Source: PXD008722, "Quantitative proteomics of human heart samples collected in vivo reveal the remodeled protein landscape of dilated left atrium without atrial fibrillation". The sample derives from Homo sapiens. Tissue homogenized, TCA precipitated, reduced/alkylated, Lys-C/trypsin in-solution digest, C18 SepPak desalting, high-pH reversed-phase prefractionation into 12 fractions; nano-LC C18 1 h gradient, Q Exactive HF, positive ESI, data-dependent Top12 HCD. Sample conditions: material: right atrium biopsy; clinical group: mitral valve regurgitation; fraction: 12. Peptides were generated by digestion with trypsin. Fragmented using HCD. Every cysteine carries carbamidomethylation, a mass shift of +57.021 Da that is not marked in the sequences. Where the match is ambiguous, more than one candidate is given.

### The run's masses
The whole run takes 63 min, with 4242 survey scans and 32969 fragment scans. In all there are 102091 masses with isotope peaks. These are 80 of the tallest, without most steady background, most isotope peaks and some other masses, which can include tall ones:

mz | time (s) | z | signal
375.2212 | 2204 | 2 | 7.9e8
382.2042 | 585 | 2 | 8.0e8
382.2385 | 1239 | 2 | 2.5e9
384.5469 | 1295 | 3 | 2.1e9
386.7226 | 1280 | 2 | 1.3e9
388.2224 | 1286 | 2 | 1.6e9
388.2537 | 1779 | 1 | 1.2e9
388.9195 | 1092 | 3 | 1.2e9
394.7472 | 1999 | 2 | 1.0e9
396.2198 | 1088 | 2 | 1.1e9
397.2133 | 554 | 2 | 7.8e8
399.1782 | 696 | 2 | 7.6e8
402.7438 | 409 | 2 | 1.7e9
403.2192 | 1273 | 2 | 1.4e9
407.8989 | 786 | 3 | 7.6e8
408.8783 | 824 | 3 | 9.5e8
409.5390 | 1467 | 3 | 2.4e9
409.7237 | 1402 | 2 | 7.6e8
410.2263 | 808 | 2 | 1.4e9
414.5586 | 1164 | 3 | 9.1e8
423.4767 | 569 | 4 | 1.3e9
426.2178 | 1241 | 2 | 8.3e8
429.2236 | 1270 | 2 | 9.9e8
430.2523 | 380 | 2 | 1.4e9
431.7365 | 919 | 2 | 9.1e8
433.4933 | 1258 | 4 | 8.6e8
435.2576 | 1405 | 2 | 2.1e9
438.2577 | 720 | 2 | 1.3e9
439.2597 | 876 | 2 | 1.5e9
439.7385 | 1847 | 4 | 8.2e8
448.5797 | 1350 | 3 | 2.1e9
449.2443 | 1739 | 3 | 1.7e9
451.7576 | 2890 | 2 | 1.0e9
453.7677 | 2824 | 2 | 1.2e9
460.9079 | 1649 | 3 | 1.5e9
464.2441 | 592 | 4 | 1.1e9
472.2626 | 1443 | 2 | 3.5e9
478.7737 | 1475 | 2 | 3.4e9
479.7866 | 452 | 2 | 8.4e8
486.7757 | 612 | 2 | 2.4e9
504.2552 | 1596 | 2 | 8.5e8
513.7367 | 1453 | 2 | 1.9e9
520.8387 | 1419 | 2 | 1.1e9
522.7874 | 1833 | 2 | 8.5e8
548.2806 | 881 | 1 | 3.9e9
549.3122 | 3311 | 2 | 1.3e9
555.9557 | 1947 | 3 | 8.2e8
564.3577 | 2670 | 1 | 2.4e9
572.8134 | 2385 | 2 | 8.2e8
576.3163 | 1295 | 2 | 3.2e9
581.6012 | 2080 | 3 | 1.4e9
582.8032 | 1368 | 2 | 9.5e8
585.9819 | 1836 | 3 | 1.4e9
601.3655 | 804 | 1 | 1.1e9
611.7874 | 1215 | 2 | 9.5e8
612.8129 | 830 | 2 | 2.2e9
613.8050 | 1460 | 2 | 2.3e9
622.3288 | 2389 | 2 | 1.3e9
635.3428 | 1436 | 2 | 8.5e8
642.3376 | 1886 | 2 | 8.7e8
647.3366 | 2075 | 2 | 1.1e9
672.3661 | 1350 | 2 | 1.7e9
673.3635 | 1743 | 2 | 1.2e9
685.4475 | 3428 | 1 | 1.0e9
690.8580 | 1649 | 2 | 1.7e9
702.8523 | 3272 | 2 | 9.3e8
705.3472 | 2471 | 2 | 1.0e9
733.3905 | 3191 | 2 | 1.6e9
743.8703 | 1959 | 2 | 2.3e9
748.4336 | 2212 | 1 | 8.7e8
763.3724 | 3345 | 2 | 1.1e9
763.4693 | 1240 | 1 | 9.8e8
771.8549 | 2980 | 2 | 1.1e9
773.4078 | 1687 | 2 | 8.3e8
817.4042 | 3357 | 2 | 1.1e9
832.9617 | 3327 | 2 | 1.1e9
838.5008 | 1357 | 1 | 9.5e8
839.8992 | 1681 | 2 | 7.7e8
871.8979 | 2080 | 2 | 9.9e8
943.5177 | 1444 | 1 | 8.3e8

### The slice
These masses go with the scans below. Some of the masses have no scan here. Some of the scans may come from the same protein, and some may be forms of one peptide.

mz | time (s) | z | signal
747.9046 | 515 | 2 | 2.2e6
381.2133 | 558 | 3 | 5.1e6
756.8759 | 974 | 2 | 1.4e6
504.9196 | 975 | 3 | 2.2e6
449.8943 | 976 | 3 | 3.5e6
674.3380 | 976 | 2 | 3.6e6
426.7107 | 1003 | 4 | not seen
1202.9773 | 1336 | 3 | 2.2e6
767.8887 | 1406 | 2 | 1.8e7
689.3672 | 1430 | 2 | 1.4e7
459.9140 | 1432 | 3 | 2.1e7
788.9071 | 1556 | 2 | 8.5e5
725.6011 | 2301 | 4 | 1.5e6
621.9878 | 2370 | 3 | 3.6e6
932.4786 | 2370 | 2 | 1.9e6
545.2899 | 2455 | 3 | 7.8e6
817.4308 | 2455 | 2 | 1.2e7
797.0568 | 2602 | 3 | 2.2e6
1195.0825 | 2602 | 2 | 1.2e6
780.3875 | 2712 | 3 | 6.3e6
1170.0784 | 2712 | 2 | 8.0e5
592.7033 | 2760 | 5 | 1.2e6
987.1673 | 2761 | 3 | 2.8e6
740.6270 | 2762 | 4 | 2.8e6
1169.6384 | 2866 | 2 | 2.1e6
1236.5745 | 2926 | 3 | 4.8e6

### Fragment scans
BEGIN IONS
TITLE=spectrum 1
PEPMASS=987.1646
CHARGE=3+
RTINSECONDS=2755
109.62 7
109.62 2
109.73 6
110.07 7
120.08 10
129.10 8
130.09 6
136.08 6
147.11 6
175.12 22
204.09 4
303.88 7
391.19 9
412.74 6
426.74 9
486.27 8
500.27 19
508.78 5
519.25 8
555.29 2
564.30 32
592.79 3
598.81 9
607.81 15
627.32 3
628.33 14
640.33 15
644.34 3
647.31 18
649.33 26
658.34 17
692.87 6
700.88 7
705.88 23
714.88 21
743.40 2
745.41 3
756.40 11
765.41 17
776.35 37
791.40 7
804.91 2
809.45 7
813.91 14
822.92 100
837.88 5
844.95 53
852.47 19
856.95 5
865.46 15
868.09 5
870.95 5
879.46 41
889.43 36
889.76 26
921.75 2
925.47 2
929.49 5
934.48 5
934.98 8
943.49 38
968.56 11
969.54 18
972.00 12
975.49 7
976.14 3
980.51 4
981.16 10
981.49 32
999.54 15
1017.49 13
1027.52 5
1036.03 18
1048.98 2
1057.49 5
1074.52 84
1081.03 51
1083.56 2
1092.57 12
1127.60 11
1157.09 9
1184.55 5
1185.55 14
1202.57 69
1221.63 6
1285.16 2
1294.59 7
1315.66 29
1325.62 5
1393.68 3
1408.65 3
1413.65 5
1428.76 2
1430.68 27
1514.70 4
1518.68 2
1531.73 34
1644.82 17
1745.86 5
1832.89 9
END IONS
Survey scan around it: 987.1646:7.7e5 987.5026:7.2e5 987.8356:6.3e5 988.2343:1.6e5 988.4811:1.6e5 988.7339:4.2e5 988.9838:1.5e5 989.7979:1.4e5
Leading candidate: RKEITSHFQSTLTDIQGQIEQQSER 0.98
Peak identities: 175.12 y1+; 391.19 y3+; 519.25 y4+; 647.31 y5+; 776.35 y6+; 889.43 y7+; 1017.49 y8+; 1074.52 y9+; 1202.57 y10+; 1430.68 y12+; 1531.73 y13+; 1745.86 y15+; 1832.89 y16+; 852.47 b7+; 426.74 b7++; 999.54 b8+; 500.27 b8++; 1127.60 b9+; 564.30 b9++; 607.81 b10++; 1315.66 b11+; 658.34 b11++; 1428.76 b12+; 714.88 b12++; 765.41 b13++; 1644.82 b14+; 822.92 b14++; 879.46 b15++; 943.49 b16++; 972.00 b17++; 1036.03 b18++; 1092.57 b19++; 1157.09 b20++; 1285.16 b22++; 1057.49 y9-NH3+; 1184.55 y10-H2O+; 1185.55 y10-NH3+; 592.79 y10-H2O++; 1413.65 y12-NH3+; 1514.70 y13-NH3+; 1393.68 y24-NH3++; 555.29 b9-H2O++; 598.81 b10-H2O++; 649.33 b11-H2O++; 705.88 b12-H2O++; 756.40 b13-H2O++; 813.91 b14-H2O++; 870.95 b15-NH3++; 934.48 b16-H2O++; 934.98 b16-NH3++; 1027.52 b18-NH3++; 1083.56 b19-H2O++; 981.16 precursor-H2O+++; 981.49 precursor-NH3+++; 110.07 immonium H; 120.08 immonium F

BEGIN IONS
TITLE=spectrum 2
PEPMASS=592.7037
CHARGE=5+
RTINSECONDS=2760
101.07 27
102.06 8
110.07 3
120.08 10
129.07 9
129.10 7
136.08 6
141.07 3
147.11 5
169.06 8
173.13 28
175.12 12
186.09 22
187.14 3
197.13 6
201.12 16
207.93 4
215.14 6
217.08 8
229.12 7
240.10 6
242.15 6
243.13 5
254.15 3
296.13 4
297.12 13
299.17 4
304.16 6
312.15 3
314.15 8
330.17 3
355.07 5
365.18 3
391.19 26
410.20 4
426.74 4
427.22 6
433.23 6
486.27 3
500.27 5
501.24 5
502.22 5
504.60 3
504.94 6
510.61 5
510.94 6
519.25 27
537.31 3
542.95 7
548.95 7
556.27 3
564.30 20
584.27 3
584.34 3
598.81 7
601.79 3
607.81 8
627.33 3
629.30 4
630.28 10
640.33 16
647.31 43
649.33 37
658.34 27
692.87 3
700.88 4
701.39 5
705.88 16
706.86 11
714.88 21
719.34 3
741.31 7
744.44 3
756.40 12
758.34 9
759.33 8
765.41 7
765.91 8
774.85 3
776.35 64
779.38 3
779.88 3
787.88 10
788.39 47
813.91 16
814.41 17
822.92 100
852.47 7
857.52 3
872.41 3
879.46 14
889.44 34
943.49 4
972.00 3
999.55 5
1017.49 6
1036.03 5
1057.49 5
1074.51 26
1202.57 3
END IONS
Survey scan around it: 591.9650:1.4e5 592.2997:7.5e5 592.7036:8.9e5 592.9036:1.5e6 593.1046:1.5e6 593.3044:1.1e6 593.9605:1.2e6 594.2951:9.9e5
The same neutral mass as scan 1, in a different charge state and at about the same time. The peaks in common include scan 1's y3+, y4+, y5+, y6+, y7+, y8+, y9+ and y10+.
Leading candidate: RKEITSHFQSTLTDIQGQIEQQSER 0.99
Peak identities: 175.12 y1+; 304.16 y2+; 391.19 y3+; 519.25 y4+; 647.31 y5+; 776.35 y6+; 889.44 y7+; 1017.49 y8+; 1074.51 y9+; 1202.57 y10+; 601.79 y10++; 852.47 b7+; 426.74 b7++; 500.27 b8++; 564.30 b9++; 607.81 b10++; 658.34 b11++; 714.88 b12++; 765.41 b13++; 510.61 b13+++; 822.92 b14++; 548.95 b14+++; 879.46 b15++; 943.49 b16++; 972.00 b17++; 1036.03 b18++; 814.41 b21+++; 501.24 y4-H2O+; 502.22 y4-NH3+; 629.30 y5-H2O+; 630.28 y5-NH3+; 758.34 y6-H2O+; 759.33 y6-NH3+; 872.41 y7-NH3+; 1057.49 y9-NH3+; 598.81 b10-H2O++; 649.33 b11-H2O++; 705.88 b12-H2O++; 756.40 b13-H2O++; 813.91 b14-H2O++; 186.09 internal QG; 187.14 internal IT-CO; 197.13 internal IT-H2O; 201.12 internal DI-CO; 215.14 internal IT; 217.08 internal TD; 229.12 internal DI; 242.15 internal IQ; 243.13 internal EI; 299.17 internal IQG; 312.15 internal LTD-H2O; 314.15 internal QGQ; 330.17 internal LTD; 101.07 immonium Q; 102.06 immonium E; 110.07 immonium H; 120.08 immonium F; 510.94 b13+++ isotope; 765.91 b13++ isotope

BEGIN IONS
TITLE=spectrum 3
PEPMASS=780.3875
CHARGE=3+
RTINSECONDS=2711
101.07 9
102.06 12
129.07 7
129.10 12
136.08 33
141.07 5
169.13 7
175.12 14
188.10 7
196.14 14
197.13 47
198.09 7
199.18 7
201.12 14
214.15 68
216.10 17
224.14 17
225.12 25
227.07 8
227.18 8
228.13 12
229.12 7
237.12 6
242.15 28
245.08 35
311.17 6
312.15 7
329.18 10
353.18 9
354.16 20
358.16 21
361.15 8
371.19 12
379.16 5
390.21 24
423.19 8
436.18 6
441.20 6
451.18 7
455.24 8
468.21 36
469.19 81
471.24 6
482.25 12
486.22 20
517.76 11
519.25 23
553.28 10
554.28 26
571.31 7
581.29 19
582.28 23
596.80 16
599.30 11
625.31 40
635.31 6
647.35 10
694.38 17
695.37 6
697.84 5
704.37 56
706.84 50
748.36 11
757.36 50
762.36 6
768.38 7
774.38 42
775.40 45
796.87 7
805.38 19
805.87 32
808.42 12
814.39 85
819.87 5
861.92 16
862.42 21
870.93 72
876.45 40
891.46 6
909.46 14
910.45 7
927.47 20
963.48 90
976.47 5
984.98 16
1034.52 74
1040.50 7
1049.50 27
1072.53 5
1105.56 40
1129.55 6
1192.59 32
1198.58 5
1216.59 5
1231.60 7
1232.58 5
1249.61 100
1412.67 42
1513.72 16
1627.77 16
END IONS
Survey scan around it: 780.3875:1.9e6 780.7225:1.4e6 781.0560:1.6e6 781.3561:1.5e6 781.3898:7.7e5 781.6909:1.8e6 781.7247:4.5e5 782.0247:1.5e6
Leading candidate: QLEDIINTYGSAASTAGKEGSAR 0.99
Peak identities: 175.12 y1+; 390.21 y4+; 519.25 y5+; 647.35 y6+; 704.37 y7+; 775.40 y8+; 876.45 y9+; 963.48 y10+; 482.25 y10++; 1034.52 y11+; 517.76 y11++; 1105.56 y12+; 553.28 y12++; 1192.59 y13+; 596.80 y13++; 1249.61 y14+; 625.31 y14++; 1412.67 y15+; 706.84 y15++; 1513.72 y16+; 757.36 y16++; 1627.77 y17+; 814.39 y17++; 870.93 y18++; 984.98 y20++; 1049.50 y21++; 242.15 b2+; 371.19 b3+; 486.22 b4+; 599.30 b5+; 927.47 b8+; 1231.60 y14-H2O+; 1232.58 y14-NH3+; 697.84 y15-H2O++; 748.36 y16-H2O++; 805.38 y17-H2O++; 805.87 y17-NH3++; 861.92 y18-H2O++; 862.42 y18-NH3++; 976.47 y20-NH3++; 1040.50 y21-H2O++; 224.14 b2-H2O+; 225.12 b2-NH3+; 353.18 b3-H2O+; 354.16 b3-NH3+; 468.21 b4-H2O+; 469.19 b4-NH3+; 581.29 b5-H2O+; 582.28 b5-NH3+; 694.38 b6-H2O+; 808.42 b7-H2O+; 909.46 b8-H2O+; 910.45 b8-NH3+; 1072.53 b9-H2O+; 1129.55 b10-H2O+; 1216.59 b11-H2O+; 101.07 a1+; 214.15 a2+; 571.31 a5+; 774.38 precursor-H2O+++; 129.07 internal AG; 188.10 internal NT-CO; 198.09 internal NT-H2O; 199.18 internal II-CO; 201.12 internal DI-CO; 216.10 internal NT; 227.07 internal ED-H2O; 227.18 internal II; 228.13 internal IN; 229.12 internal DI; 245.08 internal ED; 311.17 internal INT-H2O; 329.18 internal INT; 358.16 internal LED; 361.15 internal NTY-H2O; 379.16 internal NTY; 436.18 internal NTYG; 471.24 internal LEDI; 102.06 immonium E; 136.08 immonium Y

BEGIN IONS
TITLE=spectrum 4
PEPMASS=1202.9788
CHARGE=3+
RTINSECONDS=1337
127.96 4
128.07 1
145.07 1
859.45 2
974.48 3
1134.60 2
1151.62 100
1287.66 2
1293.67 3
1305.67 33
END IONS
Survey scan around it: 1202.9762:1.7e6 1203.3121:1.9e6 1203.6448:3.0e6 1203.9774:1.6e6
Leading candidate: not identified

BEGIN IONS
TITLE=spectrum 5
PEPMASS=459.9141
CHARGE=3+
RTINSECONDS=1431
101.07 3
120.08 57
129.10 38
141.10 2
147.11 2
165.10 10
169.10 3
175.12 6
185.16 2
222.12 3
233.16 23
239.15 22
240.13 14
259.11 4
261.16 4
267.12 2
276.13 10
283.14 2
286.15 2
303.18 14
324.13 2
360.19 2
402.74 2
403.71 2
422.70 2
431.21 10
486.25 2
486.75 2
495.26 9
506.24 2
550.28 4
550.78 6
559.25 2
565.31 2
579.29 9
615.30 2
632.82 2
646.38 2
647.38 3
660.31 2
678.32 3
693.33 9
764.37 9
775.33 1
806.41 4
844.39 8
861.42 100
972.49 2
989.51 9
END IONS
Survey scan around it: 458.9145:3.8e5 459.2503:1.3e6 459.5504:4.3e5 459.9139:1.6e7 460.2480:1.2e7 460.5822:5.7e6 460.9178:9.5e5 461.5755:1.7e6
Leading candidate: LFQKPANFEQR 0.99
Peak identities: 175.12 y1+; 303.18 y2+; 579.29 y4+; 693.33 y5+; 764.37 y6+; 861.42 y7+; 431.21 y7++; 989.51 y8+; 495.26 y8++; 632.82 y10++; 261.16 b2+; 286.15 y2-NH3+; 844.39 y7-NH3+; 422.70 y7-NH3++; 972.49 y8-NH3+; 486.25 y8-H2O++; 486.75 y8-NH3++; 550.28 y9-H2O++; 550.78 y9-NH3++; 233.16 a2+; 141.10 internal PA-CO; 169.10 internal PA; 276.13 internal FQ; 283.14 internal PAN; 559.25 internal PANFE; 101.07 immonium Q; 120.08 immonium F

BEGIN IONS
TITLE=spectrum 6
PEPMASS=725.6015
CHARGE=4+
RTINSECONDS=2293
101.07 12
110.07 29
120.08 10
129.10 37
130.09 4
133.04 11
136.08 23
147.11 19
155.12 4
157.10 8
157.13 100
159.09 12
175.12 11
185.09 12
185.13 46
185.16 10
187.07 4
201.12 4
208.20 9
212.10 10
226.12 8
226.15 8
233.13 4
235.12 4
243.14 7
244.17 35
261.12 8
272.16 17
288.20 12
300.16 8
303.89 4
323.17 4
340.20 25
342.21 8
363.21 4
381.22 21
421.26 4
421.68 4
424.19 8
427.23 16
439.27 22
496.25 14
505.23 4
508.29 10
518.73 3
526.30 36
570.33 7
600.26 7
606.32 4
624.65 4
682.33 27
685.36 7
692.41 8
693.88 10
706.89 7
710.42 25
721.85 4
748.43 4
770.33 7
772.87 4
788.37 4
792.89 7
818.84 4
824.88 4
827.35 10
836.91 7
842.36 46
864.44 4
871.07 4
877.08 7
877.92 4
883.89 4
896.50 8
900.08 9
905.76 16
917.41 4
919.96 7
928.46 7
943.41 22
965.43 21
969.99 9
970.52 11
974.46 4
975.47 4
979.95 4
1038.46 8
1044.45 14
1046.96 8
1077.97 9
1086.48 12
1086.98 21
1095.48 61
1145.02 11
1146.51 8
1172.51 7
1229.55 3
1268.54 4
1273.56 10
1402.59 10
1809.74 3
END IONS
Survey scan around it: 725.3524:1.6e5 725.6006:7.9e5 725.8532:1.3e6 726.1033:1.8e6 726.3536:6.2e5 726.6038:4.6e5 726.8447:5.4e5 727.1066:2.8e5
Leading candidate: AISPNKVPYYINHETQTTCWDHPK 0.99
Peak identities: 147.11 y1+; 244.17 y2+; 381.22 y3+; 496.25 y4+; 682.33 y5+; 842.36 y6+; 421.68 y6++; 943.41 y7+; 1044.45 y8+; 1172.51 y9+; 1273.56 y10+; 1402.59 y11+; 770.33 y12++; 827.35 y13++; 883.89 y14++; 965.43 y15++; 1046.96 y16++; 1095.48 y17++; 1145.02 y18++; 905.76 y22+++; 185.13 b2+; 272.16 b3+; 710.42 b7+; 970.52 b9+; 864.44 b15++; 928.46 b16++; 129.10 y1-H2O+; 130.09 y1-NH3+; 226.15 y2-H2O+; 363.21 y3-H2O+; 818.84 y13-NH3++; 1086.48 y17-H2O++; 1086.98 y17-NH3++; 692.41 b7-H2O+; 919.96 b16-NH3++; 969.99 b17-H2O++; 157.13 a2+; 157.10 internal SP-CO; 185.09 internal SP; 201.12 internal IS; 212.10 internal PN; 233.13 internal PY-CO; 235.12 internal HP; 243.14 internal NK; 261.12 internal PY; 340.20 internal PNK; 342.21 internal NKV; 424.19 internal PYY; 427.23 internal SPNK; 439.27 internal PNKV; 788.37 internal PYYINH; 101.07 immonium Q; 110.07 immonium H; 133.04 immonium C(cam); 136.08 immonium Y; 159.09 immonium W

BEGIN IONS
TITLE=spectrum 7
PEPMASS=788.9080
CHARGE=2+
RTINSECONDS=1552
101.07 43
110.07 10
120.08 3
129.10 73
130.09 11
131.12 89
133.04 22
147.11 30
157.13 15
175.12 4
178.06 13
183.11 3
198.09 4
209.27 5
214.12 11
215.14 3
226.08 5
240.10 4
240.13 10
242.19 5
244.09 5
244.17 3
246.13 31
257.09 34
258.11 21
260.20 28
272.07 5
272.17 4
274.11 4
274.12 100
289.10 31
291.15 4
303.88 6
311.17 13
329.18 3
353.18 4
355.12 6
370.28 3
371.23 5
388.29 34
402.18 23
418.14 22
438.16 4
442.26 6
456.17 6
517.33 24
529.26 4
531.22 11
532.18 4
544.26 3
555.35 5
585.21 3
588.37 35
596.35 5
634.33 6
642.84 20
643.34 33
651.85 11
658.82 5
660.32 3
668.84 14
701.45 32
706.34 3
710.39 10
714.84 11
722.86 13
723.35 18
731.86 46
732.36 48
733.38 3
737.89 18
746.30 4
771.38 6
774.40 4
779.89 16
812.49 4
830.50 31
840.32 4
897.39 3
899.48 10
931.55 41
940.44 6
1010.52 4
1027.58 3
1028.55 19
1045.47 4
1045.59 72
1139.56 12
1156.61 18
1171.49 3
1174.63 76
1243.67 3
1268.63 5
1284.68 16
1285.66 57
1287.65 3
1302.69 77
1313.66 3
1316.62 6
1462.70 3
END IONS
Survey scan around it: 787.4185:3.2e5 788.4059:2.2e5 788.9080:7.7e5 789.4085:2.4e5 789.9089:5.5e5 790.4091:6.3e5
Leading candidate: LCQENTELAEKLK isolated at M+1 0.99
Peak identities: 147.11 y1+; 260.20 y2+; 388.29 y3+; 517.33 y4+; 588.37 y5+; 701.45 y6+; 830.50 y7+; 931.55 y8+; 1045.59 y9+; 1174.63 y10+; 1302.69 y11+; 651.85 y11++; 731.86 y12++; 274.12 b2+; 402.18 b3+; 531.22 b4+; 1316.62 b11+; 129.10 y1-H2O+; 130.09 y1-NH3+; 242.19 y2-H2O+; 812.49 y7-H2O+; 1027.58 y9-H2O+; 1284.68 y11-H2O+; 1285.66 y11-NH3+; 642.84 y11-H2O++; 643.34 y11-NH3++; 722.86 y12-H2O++; 723.35 y12-NH3++; 1171.49 b10-NH3+; 706.34 b12-H2O++; 246.13 a2+; 779.89 precursor-NH3++; 226.08 internal EN-H2O; 240.10 internal QE-H2O; 244.09 internal EN; 258.11 internal QE; 289.10 internal CQ; 311.17 internal AEK-H2O; 329.18 internal AEK; 371.23 internal EKL; 418.14 internal CQE; 442.26 internal LAEK; 532.18 internal CQEN; 101.07 immonium Q; 133.04 immonium C(cam); 732.36 y12++ isotope

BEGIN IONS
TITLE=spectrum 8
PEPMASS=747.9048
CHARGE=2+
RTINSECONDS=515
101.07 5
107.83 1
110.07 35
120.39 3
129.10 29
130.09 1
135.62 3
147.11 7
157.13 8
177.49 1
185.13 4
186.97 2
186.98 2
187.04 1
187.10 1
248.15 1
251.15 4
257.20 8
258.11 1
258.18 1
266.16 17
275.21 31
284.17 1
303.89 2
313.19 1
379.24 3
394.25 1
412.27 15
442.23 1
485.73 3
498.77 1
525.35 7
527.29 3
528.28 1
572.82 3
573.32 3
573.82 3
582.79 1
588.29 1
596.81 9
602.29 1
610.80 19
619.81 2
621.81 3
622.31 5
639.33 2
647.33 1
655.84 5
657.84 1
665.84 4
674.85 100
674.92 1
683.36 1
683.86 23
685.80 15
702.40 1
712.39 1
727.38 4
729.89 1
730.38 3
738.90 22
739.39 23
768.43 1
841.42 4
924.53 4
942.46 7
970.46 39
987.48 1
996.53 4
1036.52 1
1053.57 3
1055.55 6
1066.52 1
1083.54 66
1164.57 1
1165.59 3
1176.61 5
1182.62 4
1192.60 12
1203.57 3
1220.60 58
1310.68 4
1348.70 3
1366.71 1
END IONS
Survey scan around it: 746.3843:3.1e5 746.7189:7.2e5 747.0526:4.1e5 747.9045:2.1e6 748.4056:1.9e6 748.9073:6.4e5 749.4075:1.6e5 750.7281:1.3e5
Leading candidate: ALQEERNELHKK 0.99
Peak identities: 147.11 y1+; 275.21 y2+; 412.27 y3+; 525.35 y4+; 768.43 y6+; 924.53 y7+; 1053.57 y8+; 527.29 y8++; 1182.62 y9+; 1310.68 y10+; 655.84 y10++; 712.39 y11++; 185.13 b2+; 313.19 b3+; 442.23 b4+; 727.38 b6+; 841.42 b7+; 970.46 b8+; 485.73 b8++; 1083.54 b9+; 1220.60 b10+; 610.80 b10++; 1348.70 b11+; 674.85 b11++; 129.10 y1-H2O+; 130.09 y1-NH3+; 257.20 y2-H2O+; 258.18 y2-NH3+; 394.25 y3-H2O+; 1165.59 y9-NH3+; 647.33 y10-NH3++; 1066.52 b9-NH3+; 1203.57 b10-NH3+; 602.29 b10-NH3++; 665.84 b11-H2O++; 157.13 a2+; 942.46 a8+; 1055.55 a9+; 1192.60 a10+; 738.90 precursor-H2O++; 739.39 precursor-NH3++; 251.15 internal LH; 258.11 internal QE; 266.16 internal HK; 379.24 internal LHK; 101.07 immonium Q; 110.07 immonium H

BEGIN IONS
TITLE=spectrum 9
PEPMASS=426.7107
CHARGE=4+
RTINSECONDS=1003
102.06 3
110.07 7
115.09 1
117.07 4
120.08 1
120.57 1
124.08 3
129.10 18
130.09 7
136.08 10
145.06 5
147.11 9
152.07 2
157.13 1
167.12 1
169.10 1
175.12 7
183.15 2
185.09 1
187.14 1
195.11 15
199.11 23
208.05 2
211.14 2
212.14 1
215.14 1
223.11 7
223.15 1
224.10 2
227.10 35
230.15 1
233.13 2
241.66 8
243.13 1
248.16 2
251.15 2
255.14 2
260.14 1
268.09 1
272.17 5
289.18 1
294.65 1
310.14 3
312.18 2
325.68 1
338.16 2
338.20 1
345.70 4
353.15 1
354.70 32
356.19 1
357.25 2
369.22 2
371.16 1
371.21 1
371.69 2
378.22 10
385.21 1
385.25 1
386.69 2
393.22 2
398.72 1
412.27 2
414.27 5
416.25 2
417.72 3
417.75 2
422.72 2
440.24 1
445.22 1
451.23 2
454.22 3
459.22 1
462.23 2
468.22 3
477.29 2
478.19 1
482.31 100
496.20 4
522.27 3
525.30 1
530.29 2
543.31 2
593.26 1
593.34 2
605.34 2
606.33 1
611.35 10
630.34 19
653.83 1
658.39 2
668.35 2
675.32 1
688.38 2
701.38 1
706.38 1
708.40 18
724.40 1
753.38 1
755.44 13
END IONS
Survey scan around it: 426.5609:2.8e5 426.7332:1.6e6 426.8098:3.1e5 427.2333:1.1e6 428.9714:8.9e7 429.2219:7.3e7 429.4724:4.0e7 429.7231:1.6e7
Leading candidate: HLAEHSPYYEAMKK 0.90
Peak identities: 147.11 y1+; 477.29 y4+; 606.33 y5+; 251.15 b2+; 451.23 b4+; 294.65 b5++; 675.32 b6+; 338.16 b6++; 386.69 b7++; 468.22 b8++; 129.10 y1-H2O+; 130.09 y1-NH3+; 195.11 y3-NH3++; 459.22 b8-H2O++; 223.15 a2+; 102.06 immonium E; 110.07 immonium H; 136.08 immonium Y
Probably mixed in: GSPEPLPR, 2+, precursor 426.73. Ions: 145.06 b2+; 175.12 y1+; 272.17 y2+; 371.16 b4+; 385.25 y3+; 482.31 y4+; 611.35 y5+; 708.40 y6+

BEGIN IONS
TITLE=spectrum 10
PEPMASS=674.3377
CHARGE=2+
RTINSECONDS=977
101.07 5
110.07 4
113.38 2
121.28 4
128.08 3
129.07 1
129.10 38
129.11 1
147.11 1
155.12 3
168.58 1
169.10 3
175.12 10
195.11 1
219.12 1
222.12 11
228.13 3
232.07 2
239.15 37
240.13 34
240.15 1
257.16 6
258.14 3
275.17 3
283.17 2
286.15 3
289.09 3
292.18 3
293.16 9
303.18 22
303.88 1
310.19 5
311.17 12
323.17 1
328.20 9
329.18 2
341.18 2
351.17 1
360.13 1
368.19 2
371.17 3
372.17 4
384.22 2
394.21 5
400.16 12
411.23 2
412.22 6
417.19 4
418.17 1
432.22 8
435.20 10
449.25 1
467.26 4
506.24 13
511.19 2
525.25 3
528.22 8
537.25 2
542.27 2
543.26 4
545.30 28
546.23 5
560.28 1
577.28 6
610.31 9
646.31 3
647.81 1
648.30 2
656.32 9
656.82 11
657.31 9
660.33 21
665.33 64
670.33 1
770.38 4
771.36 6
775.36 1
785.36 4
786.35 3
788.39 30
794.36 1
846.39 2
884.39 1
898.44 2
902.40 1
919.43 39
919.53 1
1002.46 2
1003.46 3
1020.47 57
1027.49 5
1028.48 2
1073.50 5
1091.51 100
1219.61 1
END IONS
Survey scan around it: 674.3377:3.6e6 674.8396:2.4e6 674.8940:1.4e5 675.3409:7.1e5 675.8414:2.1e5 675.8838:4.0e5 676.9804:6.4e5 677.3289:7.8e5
Leading candidate: QKATMQDLEQR 0.99
Peak identities: 175.12 y1+; 303.18 y2+; 432.22 y3+; 545.30 y4+; 660.33 y5+; 788.39 y6+; 919.43 y7+; 1020.47 y8+; 1091.51 y9+; 1219.61 y10+; 610.31 y10++; 257.16 b2+; 328.20 b3+; 560.28 b5+; 286.15 y2-NH3+; 770.38 y6-H2O+; 771.36 y6-NH3+; 902.40 y7-NH3+; 1002.46 y8-H2O+; 1003.46 y8-NH3+; 1073.50 y9-H2O+; 537.25 y9-H2O++; 239.15 b2-H2O+; 240.13 b2-NH3+; 310.19 b3-H2O+; 311.17 b3-NH3+; 411.23 b4-H2O+; 412.22 b4-NH3+; 542.27 b5-H2O+; 543.26 b5-NH3+; 670.33 b6-H2O+; 785.36 b7-H2O+; 786.35 b7-NH3+; 898.44 b8-H2O+; 1027.49 b9-H2O+; 101.07 a1+; 665.33 precursor-H2O++

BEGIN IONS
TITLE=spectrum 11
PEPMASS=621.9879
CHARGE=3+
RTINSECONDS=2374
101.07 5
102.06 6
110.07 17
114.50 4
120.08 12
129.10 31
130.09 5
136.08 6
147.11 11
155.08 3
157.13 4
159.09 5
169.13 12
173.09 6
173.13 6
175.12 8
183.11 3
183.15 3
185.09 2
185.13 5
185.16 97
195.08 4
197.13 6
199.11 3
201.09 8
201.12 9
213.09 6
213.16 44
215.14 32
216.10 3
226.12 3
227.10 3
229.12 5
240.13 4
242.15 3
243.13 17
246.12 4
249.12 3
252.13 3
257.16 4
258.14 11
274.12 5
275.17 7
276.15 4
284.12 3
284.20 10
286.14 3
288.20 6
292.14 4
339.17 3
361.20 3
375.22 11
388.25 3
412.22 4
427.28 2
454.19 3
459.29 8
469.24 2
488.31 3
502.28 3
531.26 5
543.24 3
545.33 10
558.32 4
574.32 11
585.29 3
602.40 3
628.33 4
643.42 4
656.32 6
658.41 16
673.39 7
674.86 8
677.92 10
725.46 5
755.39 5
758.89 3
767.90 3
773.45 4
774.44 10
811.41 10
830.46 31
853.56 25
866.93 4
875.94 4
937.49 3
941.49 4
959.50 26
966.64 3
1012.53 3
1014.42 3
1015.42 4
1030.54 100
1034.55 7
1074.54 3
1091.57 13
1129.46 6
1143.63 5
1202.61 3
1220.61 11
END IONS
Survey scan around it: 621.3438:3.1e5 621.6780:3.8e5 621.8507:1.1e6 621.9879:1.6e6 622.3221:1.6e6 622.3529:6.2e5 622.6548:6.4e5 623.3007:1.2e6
Leading candidate: LESWKEGPYTVDAIQK 0.99
Peak identities: 147.11 y1+; 275.17 y2+; 388.25 y3+; 459.29 y4+; 574.32 y5+; 673.39 y6+; 774.44 y7+; 937.49 y8+; 1034.55 y9+; 1091.57 y10+; 1220.61 y11+; 674.86 y12++; 767.90 y13++; 811.41 y14++; 875.94 y15++; 243.13 b2+; 129.10 y1-H2O+; 130.09 y1-NH3+; 257.16 y2-H2O+; 258.14 y2-NH3+; 1074.54 y10-NH3+; 1202.61 y11-H2O+; 758.89 y13-H2O++; 866.93 y15-H2O++; 215.14 a2+; 284.12 internal EGP; 286.14 internal VDA; 412.22 internal KEGP; 531.26 internal ESWK; 101.07 immonium Q; 102.06 immonium E; 136.08 immonium Y; 159.09 immonium W

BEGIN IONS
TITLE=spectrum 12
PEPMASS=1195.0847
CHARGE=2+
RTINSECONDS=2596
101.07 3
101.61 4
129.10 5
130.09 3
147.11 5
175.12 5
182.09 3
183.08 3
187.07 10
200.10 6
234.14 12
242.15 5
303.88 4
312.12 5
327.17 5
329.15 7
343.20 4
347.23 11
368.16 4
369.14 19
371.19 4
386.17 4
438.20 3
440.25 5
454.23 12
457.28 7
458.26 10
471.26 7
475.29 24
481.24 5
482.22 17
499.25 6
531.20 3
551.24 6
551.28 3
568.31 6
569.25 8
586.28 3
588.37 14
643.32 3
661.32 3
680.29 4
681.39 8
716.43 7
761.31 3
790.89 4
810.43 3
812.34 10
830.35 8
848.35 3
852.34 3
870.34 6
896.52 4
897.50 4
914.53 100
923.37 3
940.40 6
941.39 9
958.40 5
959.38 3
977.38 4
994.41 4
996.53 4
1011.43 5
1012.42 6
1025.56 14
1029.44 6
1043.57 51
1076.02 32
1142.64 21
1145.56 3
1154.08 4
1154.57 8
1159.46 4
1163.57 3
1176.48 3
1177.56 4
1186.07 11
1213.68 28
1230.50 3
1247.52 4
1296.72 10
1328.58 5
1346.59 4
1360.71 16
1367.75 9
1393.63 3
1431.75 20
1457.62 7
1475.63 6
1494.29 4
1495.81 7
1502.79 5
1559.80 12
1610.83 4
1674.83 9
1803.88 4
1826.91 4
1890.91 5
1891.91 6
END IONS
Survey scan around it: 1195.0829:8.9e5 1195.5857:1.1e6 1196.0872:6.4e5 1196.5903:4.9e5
Leading candidate: QAEGLSEDGAAM(ox)AVEPTQIQLSK 0.99
Peak identities: 147.11 y1+; 234.14 y2+; 347.23 y3+; 475.29 y4+; 588.37 y5+; 716.43 y6+; 914.53 y8+; 1043.57 y9+; 1142.64 y10+; 1213.68 y11+; 1360.71 y12+; 1431.75 y13+; 1502.79 y14+; 1559.80 y15+; 1674.83 y16+; 1803.88 y17+; 1890.91 y18+; 200.10 b2+; 329.15 b3+; 386.17 b4+; 499.25 b5+; 586.28 b6+; 830.35 b8+; 958.40 b10+; 1029.44 b11+; 1176.48 b12+; 1247.52 b13+; 1346.59 b14+; 1475.63 b15+; 129.10 y1-H2O+; 130.09 y1-NH3+; 457.28 y4-H2O+; 458.26 y4-NH3+; 896.52 y8-H2O+; 897.50 y8-NH3+; 1025.56 y9-H2O+; 1296.72 y12-CH4SO+; 1367.75 y13-CH4SO+; 1495.81 y15-CH4SO+; 1610.83 y16-CH4SO+; 1826.91 y18-CH4SO+; 182.09 b2-H2O+; 183.08 b2-NH3+; 312.12 b3-NH3+; 368.16 b4-H2O+; 369.14 b4-NH3+; 481.24 b5-H2O+; 482.22 b5-NH3+; 569.25 b6-NH3+; 812.34 b8-H2O+; 870.34 b9-NH3+; 940.40 b10-H2O+; 941.39 b10-NH3+; 1011.43 b11-H2O+; 1012.42 b11-NH3+; 1159.46 b12-NH3+; 1230.50 b13-NH3+; 1328.58 b14-H2O+; 1457.62 b15-H2O+; 101.07 a1+; 471.26 a5+; 1186.07 precursor-H2O++; 187.07 internal EG; 242.15 internal QI; 327.17 internal PTQ; 343.20 internal TQI; 371.19 internal AEGL; 440.25 internal PTQI; 681.39 internal PTQIQL; 1891.91 y18+ isotope

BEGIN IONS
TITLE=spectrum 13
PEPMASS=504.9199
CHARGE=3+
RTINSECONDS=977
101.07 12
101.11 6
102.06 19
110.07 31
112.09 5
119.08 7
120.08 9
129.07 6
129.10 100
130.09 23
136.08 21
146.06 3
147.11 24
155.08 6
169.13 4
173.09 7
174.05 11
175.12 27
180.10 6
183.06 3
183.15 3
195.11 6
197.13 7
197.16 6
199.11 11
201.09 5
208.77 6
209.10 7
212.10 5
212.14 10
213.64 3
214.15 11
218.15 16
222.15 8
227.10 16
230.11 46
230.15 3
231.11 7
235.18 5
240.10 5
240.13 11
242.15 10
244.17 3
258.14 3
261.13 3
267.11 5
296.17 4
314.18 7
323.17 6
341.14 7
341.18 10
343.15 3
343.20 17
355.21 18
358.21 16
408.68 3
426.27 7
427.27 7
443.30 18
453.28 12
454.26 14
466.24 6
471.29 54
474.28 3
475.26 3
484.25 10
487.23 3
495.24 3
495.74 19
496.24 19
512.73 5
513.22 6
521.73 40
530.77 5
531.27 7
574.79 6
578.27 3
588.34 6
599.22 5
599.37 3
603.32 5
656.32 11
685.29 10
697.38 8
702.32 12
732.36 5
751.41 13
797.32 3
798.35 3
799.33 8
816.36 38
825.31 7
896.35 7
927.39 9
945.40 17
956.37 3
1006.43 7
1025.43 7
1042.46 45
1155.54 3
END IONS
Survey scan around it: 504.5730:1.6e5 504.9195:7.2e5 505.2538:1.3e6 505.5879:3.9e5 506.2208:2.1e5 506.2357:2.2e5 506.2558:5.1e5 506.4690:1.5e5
Leading candidate: KTQIPENW(diox)EHAK 0.90
Peak identities: 147.11 y1+; 218.15 y2+; 355.21 y3+; 484.25 y4+; 702.32 y5+; 816.36 y6+; 408.68 y6++; 945.40 y7+; 1042.46 y8+; 521.73 y8++; 1155.54 y9+; 578.27 y9++; 230.15 b2+; 358.21 b3+; 471.29 b4+; 697.38 b6+; 129.10 y1-H2O+; 130.09 y1-NH3+; 466.24 y4-H2O+; 685.29 y5-NH3+; 343.15 y5-NH3++; 798.35 y6-H2O+; 799.33 y6-NH3+; 927.39 y7-H2O+; 1025.43 y8-NH3+; 512.73 y8-H2O++; 513.22 y8-NH3++; 212.14 b2-H2O+; 341.18 b3-NH3+; 453.28 b4-H2O+; 454.26 b4-NH3+; 101.11 a1+; 443.30 a4+; 199.11 internal PE-CO; 209.10 internal HA; 212.10 internal TQ-H2O; 214.15 internal QI-CO; 227.10 internal PE; 230.11 internal TQ; 242.15 internal QI; 267.11 internal EH; 341.14 internal PEN; 343.20 internal TQI; 599.22 internal NW(diox)EH; 825.31 internal PENW(diox)EH; 101.07 immonium Q; 102.06 immonium E; 110.07 immonium H

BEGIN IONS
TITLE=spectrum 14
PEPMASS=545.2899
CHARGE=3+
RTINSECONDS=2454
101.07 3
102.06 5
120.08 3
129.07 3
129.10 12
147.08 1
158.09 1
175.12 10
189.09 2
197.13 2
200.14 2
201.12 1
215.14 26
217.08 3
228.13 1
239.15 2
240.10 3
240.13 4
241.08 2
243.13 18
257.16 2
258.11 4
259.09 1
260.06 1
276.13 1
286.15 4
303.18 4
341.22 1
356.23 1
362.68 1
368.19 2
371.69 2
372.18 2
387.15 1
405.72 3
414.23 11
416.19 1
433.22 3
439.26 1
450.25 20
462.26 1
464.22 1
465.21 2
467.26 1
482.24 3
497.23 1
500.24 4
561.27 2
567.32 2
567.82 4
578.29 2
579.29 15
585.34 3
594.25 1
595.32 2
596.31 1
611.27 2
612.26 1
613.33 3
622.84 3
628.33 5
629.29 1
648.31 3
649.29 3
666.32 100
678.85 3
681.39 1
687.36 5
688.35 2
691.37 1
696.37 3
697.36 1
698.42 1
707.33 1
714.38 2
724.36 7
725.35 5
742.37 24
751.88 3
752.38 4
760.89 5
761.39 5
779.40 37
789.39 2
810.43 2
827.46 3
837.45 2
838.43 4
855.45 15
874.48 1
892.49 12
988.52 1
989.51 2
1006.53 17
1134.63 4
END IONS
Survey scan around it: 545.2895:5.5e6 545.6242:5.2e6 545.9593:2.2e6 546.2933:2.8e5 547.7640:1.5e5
Leading candidate: LEEQKNILSEFQR 0.99
Peak identities: 175.12 y1+; 303.18 y2+; 450.25 y3+; 579.29 y4+; 666.32 y5+; 779.40 y6+; 892.49 y7+; 1006.53 y8+; 1134.63 y9+; 567.82 y9++; 696.37 y11++; 760.89 y12++; 243.13 b2+; 372.18 b3+; 628.33 b5+; 742.37 b6+; 371.69 b6++; 855.45 b7+; 158.09 y1-NH3+; 286.15 y2-NH3+; 433.22 y3-NH3+; 561.27 y4-H2O+; 648.31 y5-H2O+; 649.29 y5-NH3+; 761.39 y6-H2O+; 874.48 y7-H2O+; 988.52 y8-H2O+; 989.51 y8-NH3+; 622.84 y10-H2O++; 687.36 y11-H2O++; 751.88 y12-H2O++; 752.38 y12-NH3++; 724.36 b6-H2O+; 725.35 b6-NH3+; 362.68 b6-H2O++; 837.45 b7-H2O+; 838.43 b7-NH3+; 215.14 a2+; 714.38 a6+; 827.46 a7+; 189.09 internal SE-CO; 200.14 internal NI-CO; 201.12 internal LS; 217.08 internal SE; 228.13 internal NI; 240.10 internal EQ-H2O; 241.08 internal EE-H2O; 257.16 internal QK; 258.11 internal EQ; 259.09 internal EE; 276.13 internal FQ; 341.22 internal NIL; 356.23 internal KNI; 387.15 internal EEQ; 101.07 immonium Q; 102.06 immonium E; 120.08 immonium F

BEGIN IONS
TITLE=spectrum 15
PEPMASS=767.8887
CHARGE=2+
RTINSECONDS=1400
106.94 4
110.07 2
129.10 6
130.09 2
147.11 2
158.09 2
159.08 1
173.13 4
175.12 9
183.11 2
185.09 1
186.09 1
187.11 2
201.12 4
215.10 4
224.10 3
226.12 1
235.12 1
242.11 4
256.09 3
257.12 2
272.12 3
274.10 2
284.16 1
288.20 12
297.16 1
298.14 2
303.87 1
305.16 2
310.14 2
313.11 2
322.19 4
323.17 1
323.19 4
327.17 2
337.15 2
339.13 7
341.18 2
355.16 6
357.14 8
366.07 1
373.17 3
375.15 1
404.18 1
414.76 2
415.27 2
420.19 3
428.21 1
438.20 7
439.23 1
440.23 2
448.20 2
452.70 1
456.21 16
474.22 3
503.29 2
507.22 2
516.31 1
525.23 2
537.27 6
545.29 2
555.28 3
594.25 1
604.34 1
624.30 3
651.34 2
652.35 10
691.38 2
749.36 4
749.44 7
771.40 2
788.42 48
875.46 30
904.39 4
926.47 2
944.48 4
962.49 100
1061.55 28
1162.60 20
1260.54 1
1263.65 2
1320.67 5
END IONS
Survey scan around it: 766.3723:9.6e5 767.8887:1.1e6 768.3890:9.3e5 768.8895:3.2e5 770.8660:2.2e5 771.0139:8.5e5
Leading candidate: VN(deam)GTTVSSPSTSLQR 0.98
Peak identities: 175.12 y1+; 503.29 y4+; 604.34 y5+; 691.38 y6+; 788.42 y7+; 875.46 y8+; 962.49 y9+; 1061.55 y10+; 1162.60 y11+; 1263.65 y12+; 1320.67 y13+; 215.10 b2+; 272.12 b3+; 373.17 b4+; 474.22 b5+; 158.09 y1-NH3+; 771.40 y7-NH3+; 944.48 y9-H2O+; 355.16 b4-H2O+; 456.21 b5-H2O+; 555.28 b6-H2O+; 187.11 a2+; 159.08 internal GT; 173.13 internal TV-CO; 183.11 internal TV-H2O; 185.09 internal SP; 201.12 internal TV; 256.09 internal N(deam)GT-H2O; 274.10 internal N(deam)GT; 375.15 internal N(deam)GTT

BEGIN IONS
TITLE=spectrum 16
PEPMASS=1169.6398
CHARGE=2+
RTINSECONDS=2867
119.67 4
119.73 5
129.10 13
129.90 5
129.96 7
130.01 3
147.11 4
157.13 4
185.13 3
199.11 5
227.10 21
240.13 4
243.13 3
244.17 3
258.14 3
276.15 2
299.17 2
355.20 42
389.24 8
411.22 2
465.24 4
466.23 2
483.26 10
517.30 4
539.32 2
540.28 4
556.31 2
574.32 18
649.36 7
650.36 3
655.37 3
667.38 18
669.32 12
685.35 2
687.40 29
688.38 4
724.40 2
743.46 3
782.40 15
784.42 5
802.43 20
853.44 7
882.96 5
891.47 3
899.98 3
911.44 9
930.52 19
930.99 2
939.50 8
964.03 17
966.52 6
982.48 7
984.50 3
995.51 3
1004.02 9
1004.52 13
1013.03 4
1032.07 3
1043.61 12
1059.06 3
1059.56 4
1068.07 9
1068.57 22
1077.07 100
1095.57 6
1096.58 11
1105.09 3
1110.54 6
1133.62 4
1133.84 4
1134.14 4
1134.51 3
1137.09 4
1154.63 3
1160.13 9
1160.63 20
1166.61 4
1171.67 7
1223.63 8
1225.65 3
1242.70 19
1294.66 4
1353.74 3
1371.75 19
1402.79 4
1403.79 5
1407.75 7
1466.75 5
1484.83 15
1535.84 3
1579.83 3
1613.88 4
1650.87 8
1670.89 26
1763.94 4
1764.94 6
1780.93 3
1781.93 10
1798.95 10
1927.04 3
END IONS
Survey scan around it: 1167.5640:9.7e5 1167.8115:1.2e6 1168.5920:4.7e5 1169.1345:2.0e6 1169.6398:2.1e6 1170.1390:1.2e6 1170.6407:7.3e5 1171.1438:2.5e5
Leading candidate: ALPEKQGEIEAQIKDLGQLEK isolated at M+1 0.99
Peak identities: 147.11 y1+; 276.15 y2+; 389.24 y3+; 517.30 y4+; 574.32 y5+; 687.40 y6+; 802.43 y7+; 930.52 y8+; 1043.61 y9+; 1171.67 y10+; 1242.70 y11+; 1371.75 y12+; 1484.83 y13+; 1613.88 y14+; 1670.89 y15+; 1798.95 y16+; 899.98 y16++; 1927.04 y17+; 964.03 y17++; 1077.07 y19++; 1133.62 y20++; 185.13 b2+; 411.22 b4+; 539.32 b5+; 667.38 b6+; 724.40 b7+; 853.44 b8+; 966.52 b9+; 1095.57 b10+; 1166.61 b11+; 1294.66 b12+; 1407.75 b13+; 1535.84 b14+; 1650.87 b15+; 1763.94 b16+; 129.10 y1-H2O+; 258.14 y2-H2O+; 556.31 y5-H2O+; 784.42 y7-H2O+; 1154.63 y10-NH3+; 1353.74 y12-H2O+; 1780.93 y16-H2O+; 1781.93 y16-NH3+; 891.47 y16-NH3++; 1068.07 y19-H2O++; 1068.57 y19-NH3++; 649.36 b6-H2O+; 157.13 a2+; 1160.13 precursor-H2O++; 1160.63 precursor-NH3++; 199.11 internal PE-CO; 227.10 internal PE; 243.13 internal EI; 299.17 internal LGQ; 355.20 internal PEK; 483.26 internal PEKQ; 540.28 internal PEKQG; 669.32 internal PEKQGE; 1096.58 b10+ isotope; 1764.94 b16+ isotope

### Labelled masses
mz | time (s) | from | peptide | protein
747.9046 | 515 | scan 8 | ALQEERNELHKK | TXLNB
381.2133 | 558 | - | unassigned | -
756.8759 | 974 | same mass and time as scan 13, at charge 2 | KTQIPENW(diox)EHAK | DMD
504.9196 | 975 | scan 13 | KTQIPENW(diox)EHAK | DMD
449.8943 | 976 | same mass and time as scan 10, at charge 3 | QKATMQDLEQR | DMD
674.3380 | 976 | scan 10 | QKATMQDLEQR | DMD
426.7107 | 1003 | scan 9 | HLAEHSPYYEAMKK | TRAP1
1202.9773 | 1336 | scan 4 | unassigned | -
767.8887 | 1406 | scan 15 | VN(deam)GTTVSSPSTSLQR | DMD
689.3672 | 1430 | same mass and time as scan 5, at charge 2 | LFQKPANFEQR | DMD (or a close relative)
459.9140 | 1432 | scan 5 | LFQKPANFEQR | DMD (or a close relative)
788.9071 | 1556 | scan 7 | LCQENTELAEKLK isolated at M+1 | TXLNB
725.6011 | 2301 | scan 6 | AISPNKVPYYINHETQTTCWDHPK | DMD
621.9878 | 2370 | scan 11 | LESWKEGPYTVDAIQK | DMD
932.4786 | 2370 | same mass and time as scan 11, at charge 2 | LESWKEGPYTVDAIQK | DMD
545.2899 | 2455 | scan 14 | LEEQKNILSEFQR | DMD
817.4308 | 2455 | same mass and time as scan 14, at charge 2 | LEEQKNILSEFQR | DMD
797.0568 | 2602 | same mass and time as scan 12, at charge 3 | QAEGLSEDGAAM(ox)AVEPTQIQLSK | DMD
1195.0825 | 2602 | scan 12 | QAEGLSEDGAAM(ox)AVEPTQIQLSK | DMD
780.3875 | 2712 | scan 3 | QLEDIINTYGSAASTAGKEGSAR | TXLNB
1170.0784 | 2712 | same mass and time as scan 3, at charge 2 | QLEDIINTYGSAASTAGKEGSAR | TXLNB
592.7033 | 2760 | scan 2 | RKEITSHFQSTLTDIQGQIEQQSER | TXLNB
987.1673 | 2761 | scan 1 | RKEITSHFQSTLTDIQGQIEQQSER | TXLNB
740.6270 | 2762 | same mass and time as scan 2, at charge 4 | RKEITSHFQSTLTDIQGQIEQQSER | TXLNB
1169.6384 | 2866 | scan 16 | ALPEKQGEIEAQIKDLGQLEK isolated at M+1 | DMD
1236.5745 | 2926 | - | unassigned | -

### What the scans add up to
- Scans 1, 2, 3, 7 and 8: 4 peptides of Beta-taxilin (TXLNB, Q8N3L3). These scans cover residues 62-84, 243-267, 271-283 and 446-457 of its 684 residues.
- Scans 5, 6, 10, 11, 12, 13, 14, 15 and 16: 9 peptides of Dystrophin (DMD, P11532). These scans cover residues 1460-1470, 1932-1954, 2129-2140, 2206-2218, 2308-2328, 2513-2523, 2603-2618, 3064-3087 and 3606-3620 of its 3685 residues. 1 of the peptides could also come from a close relative.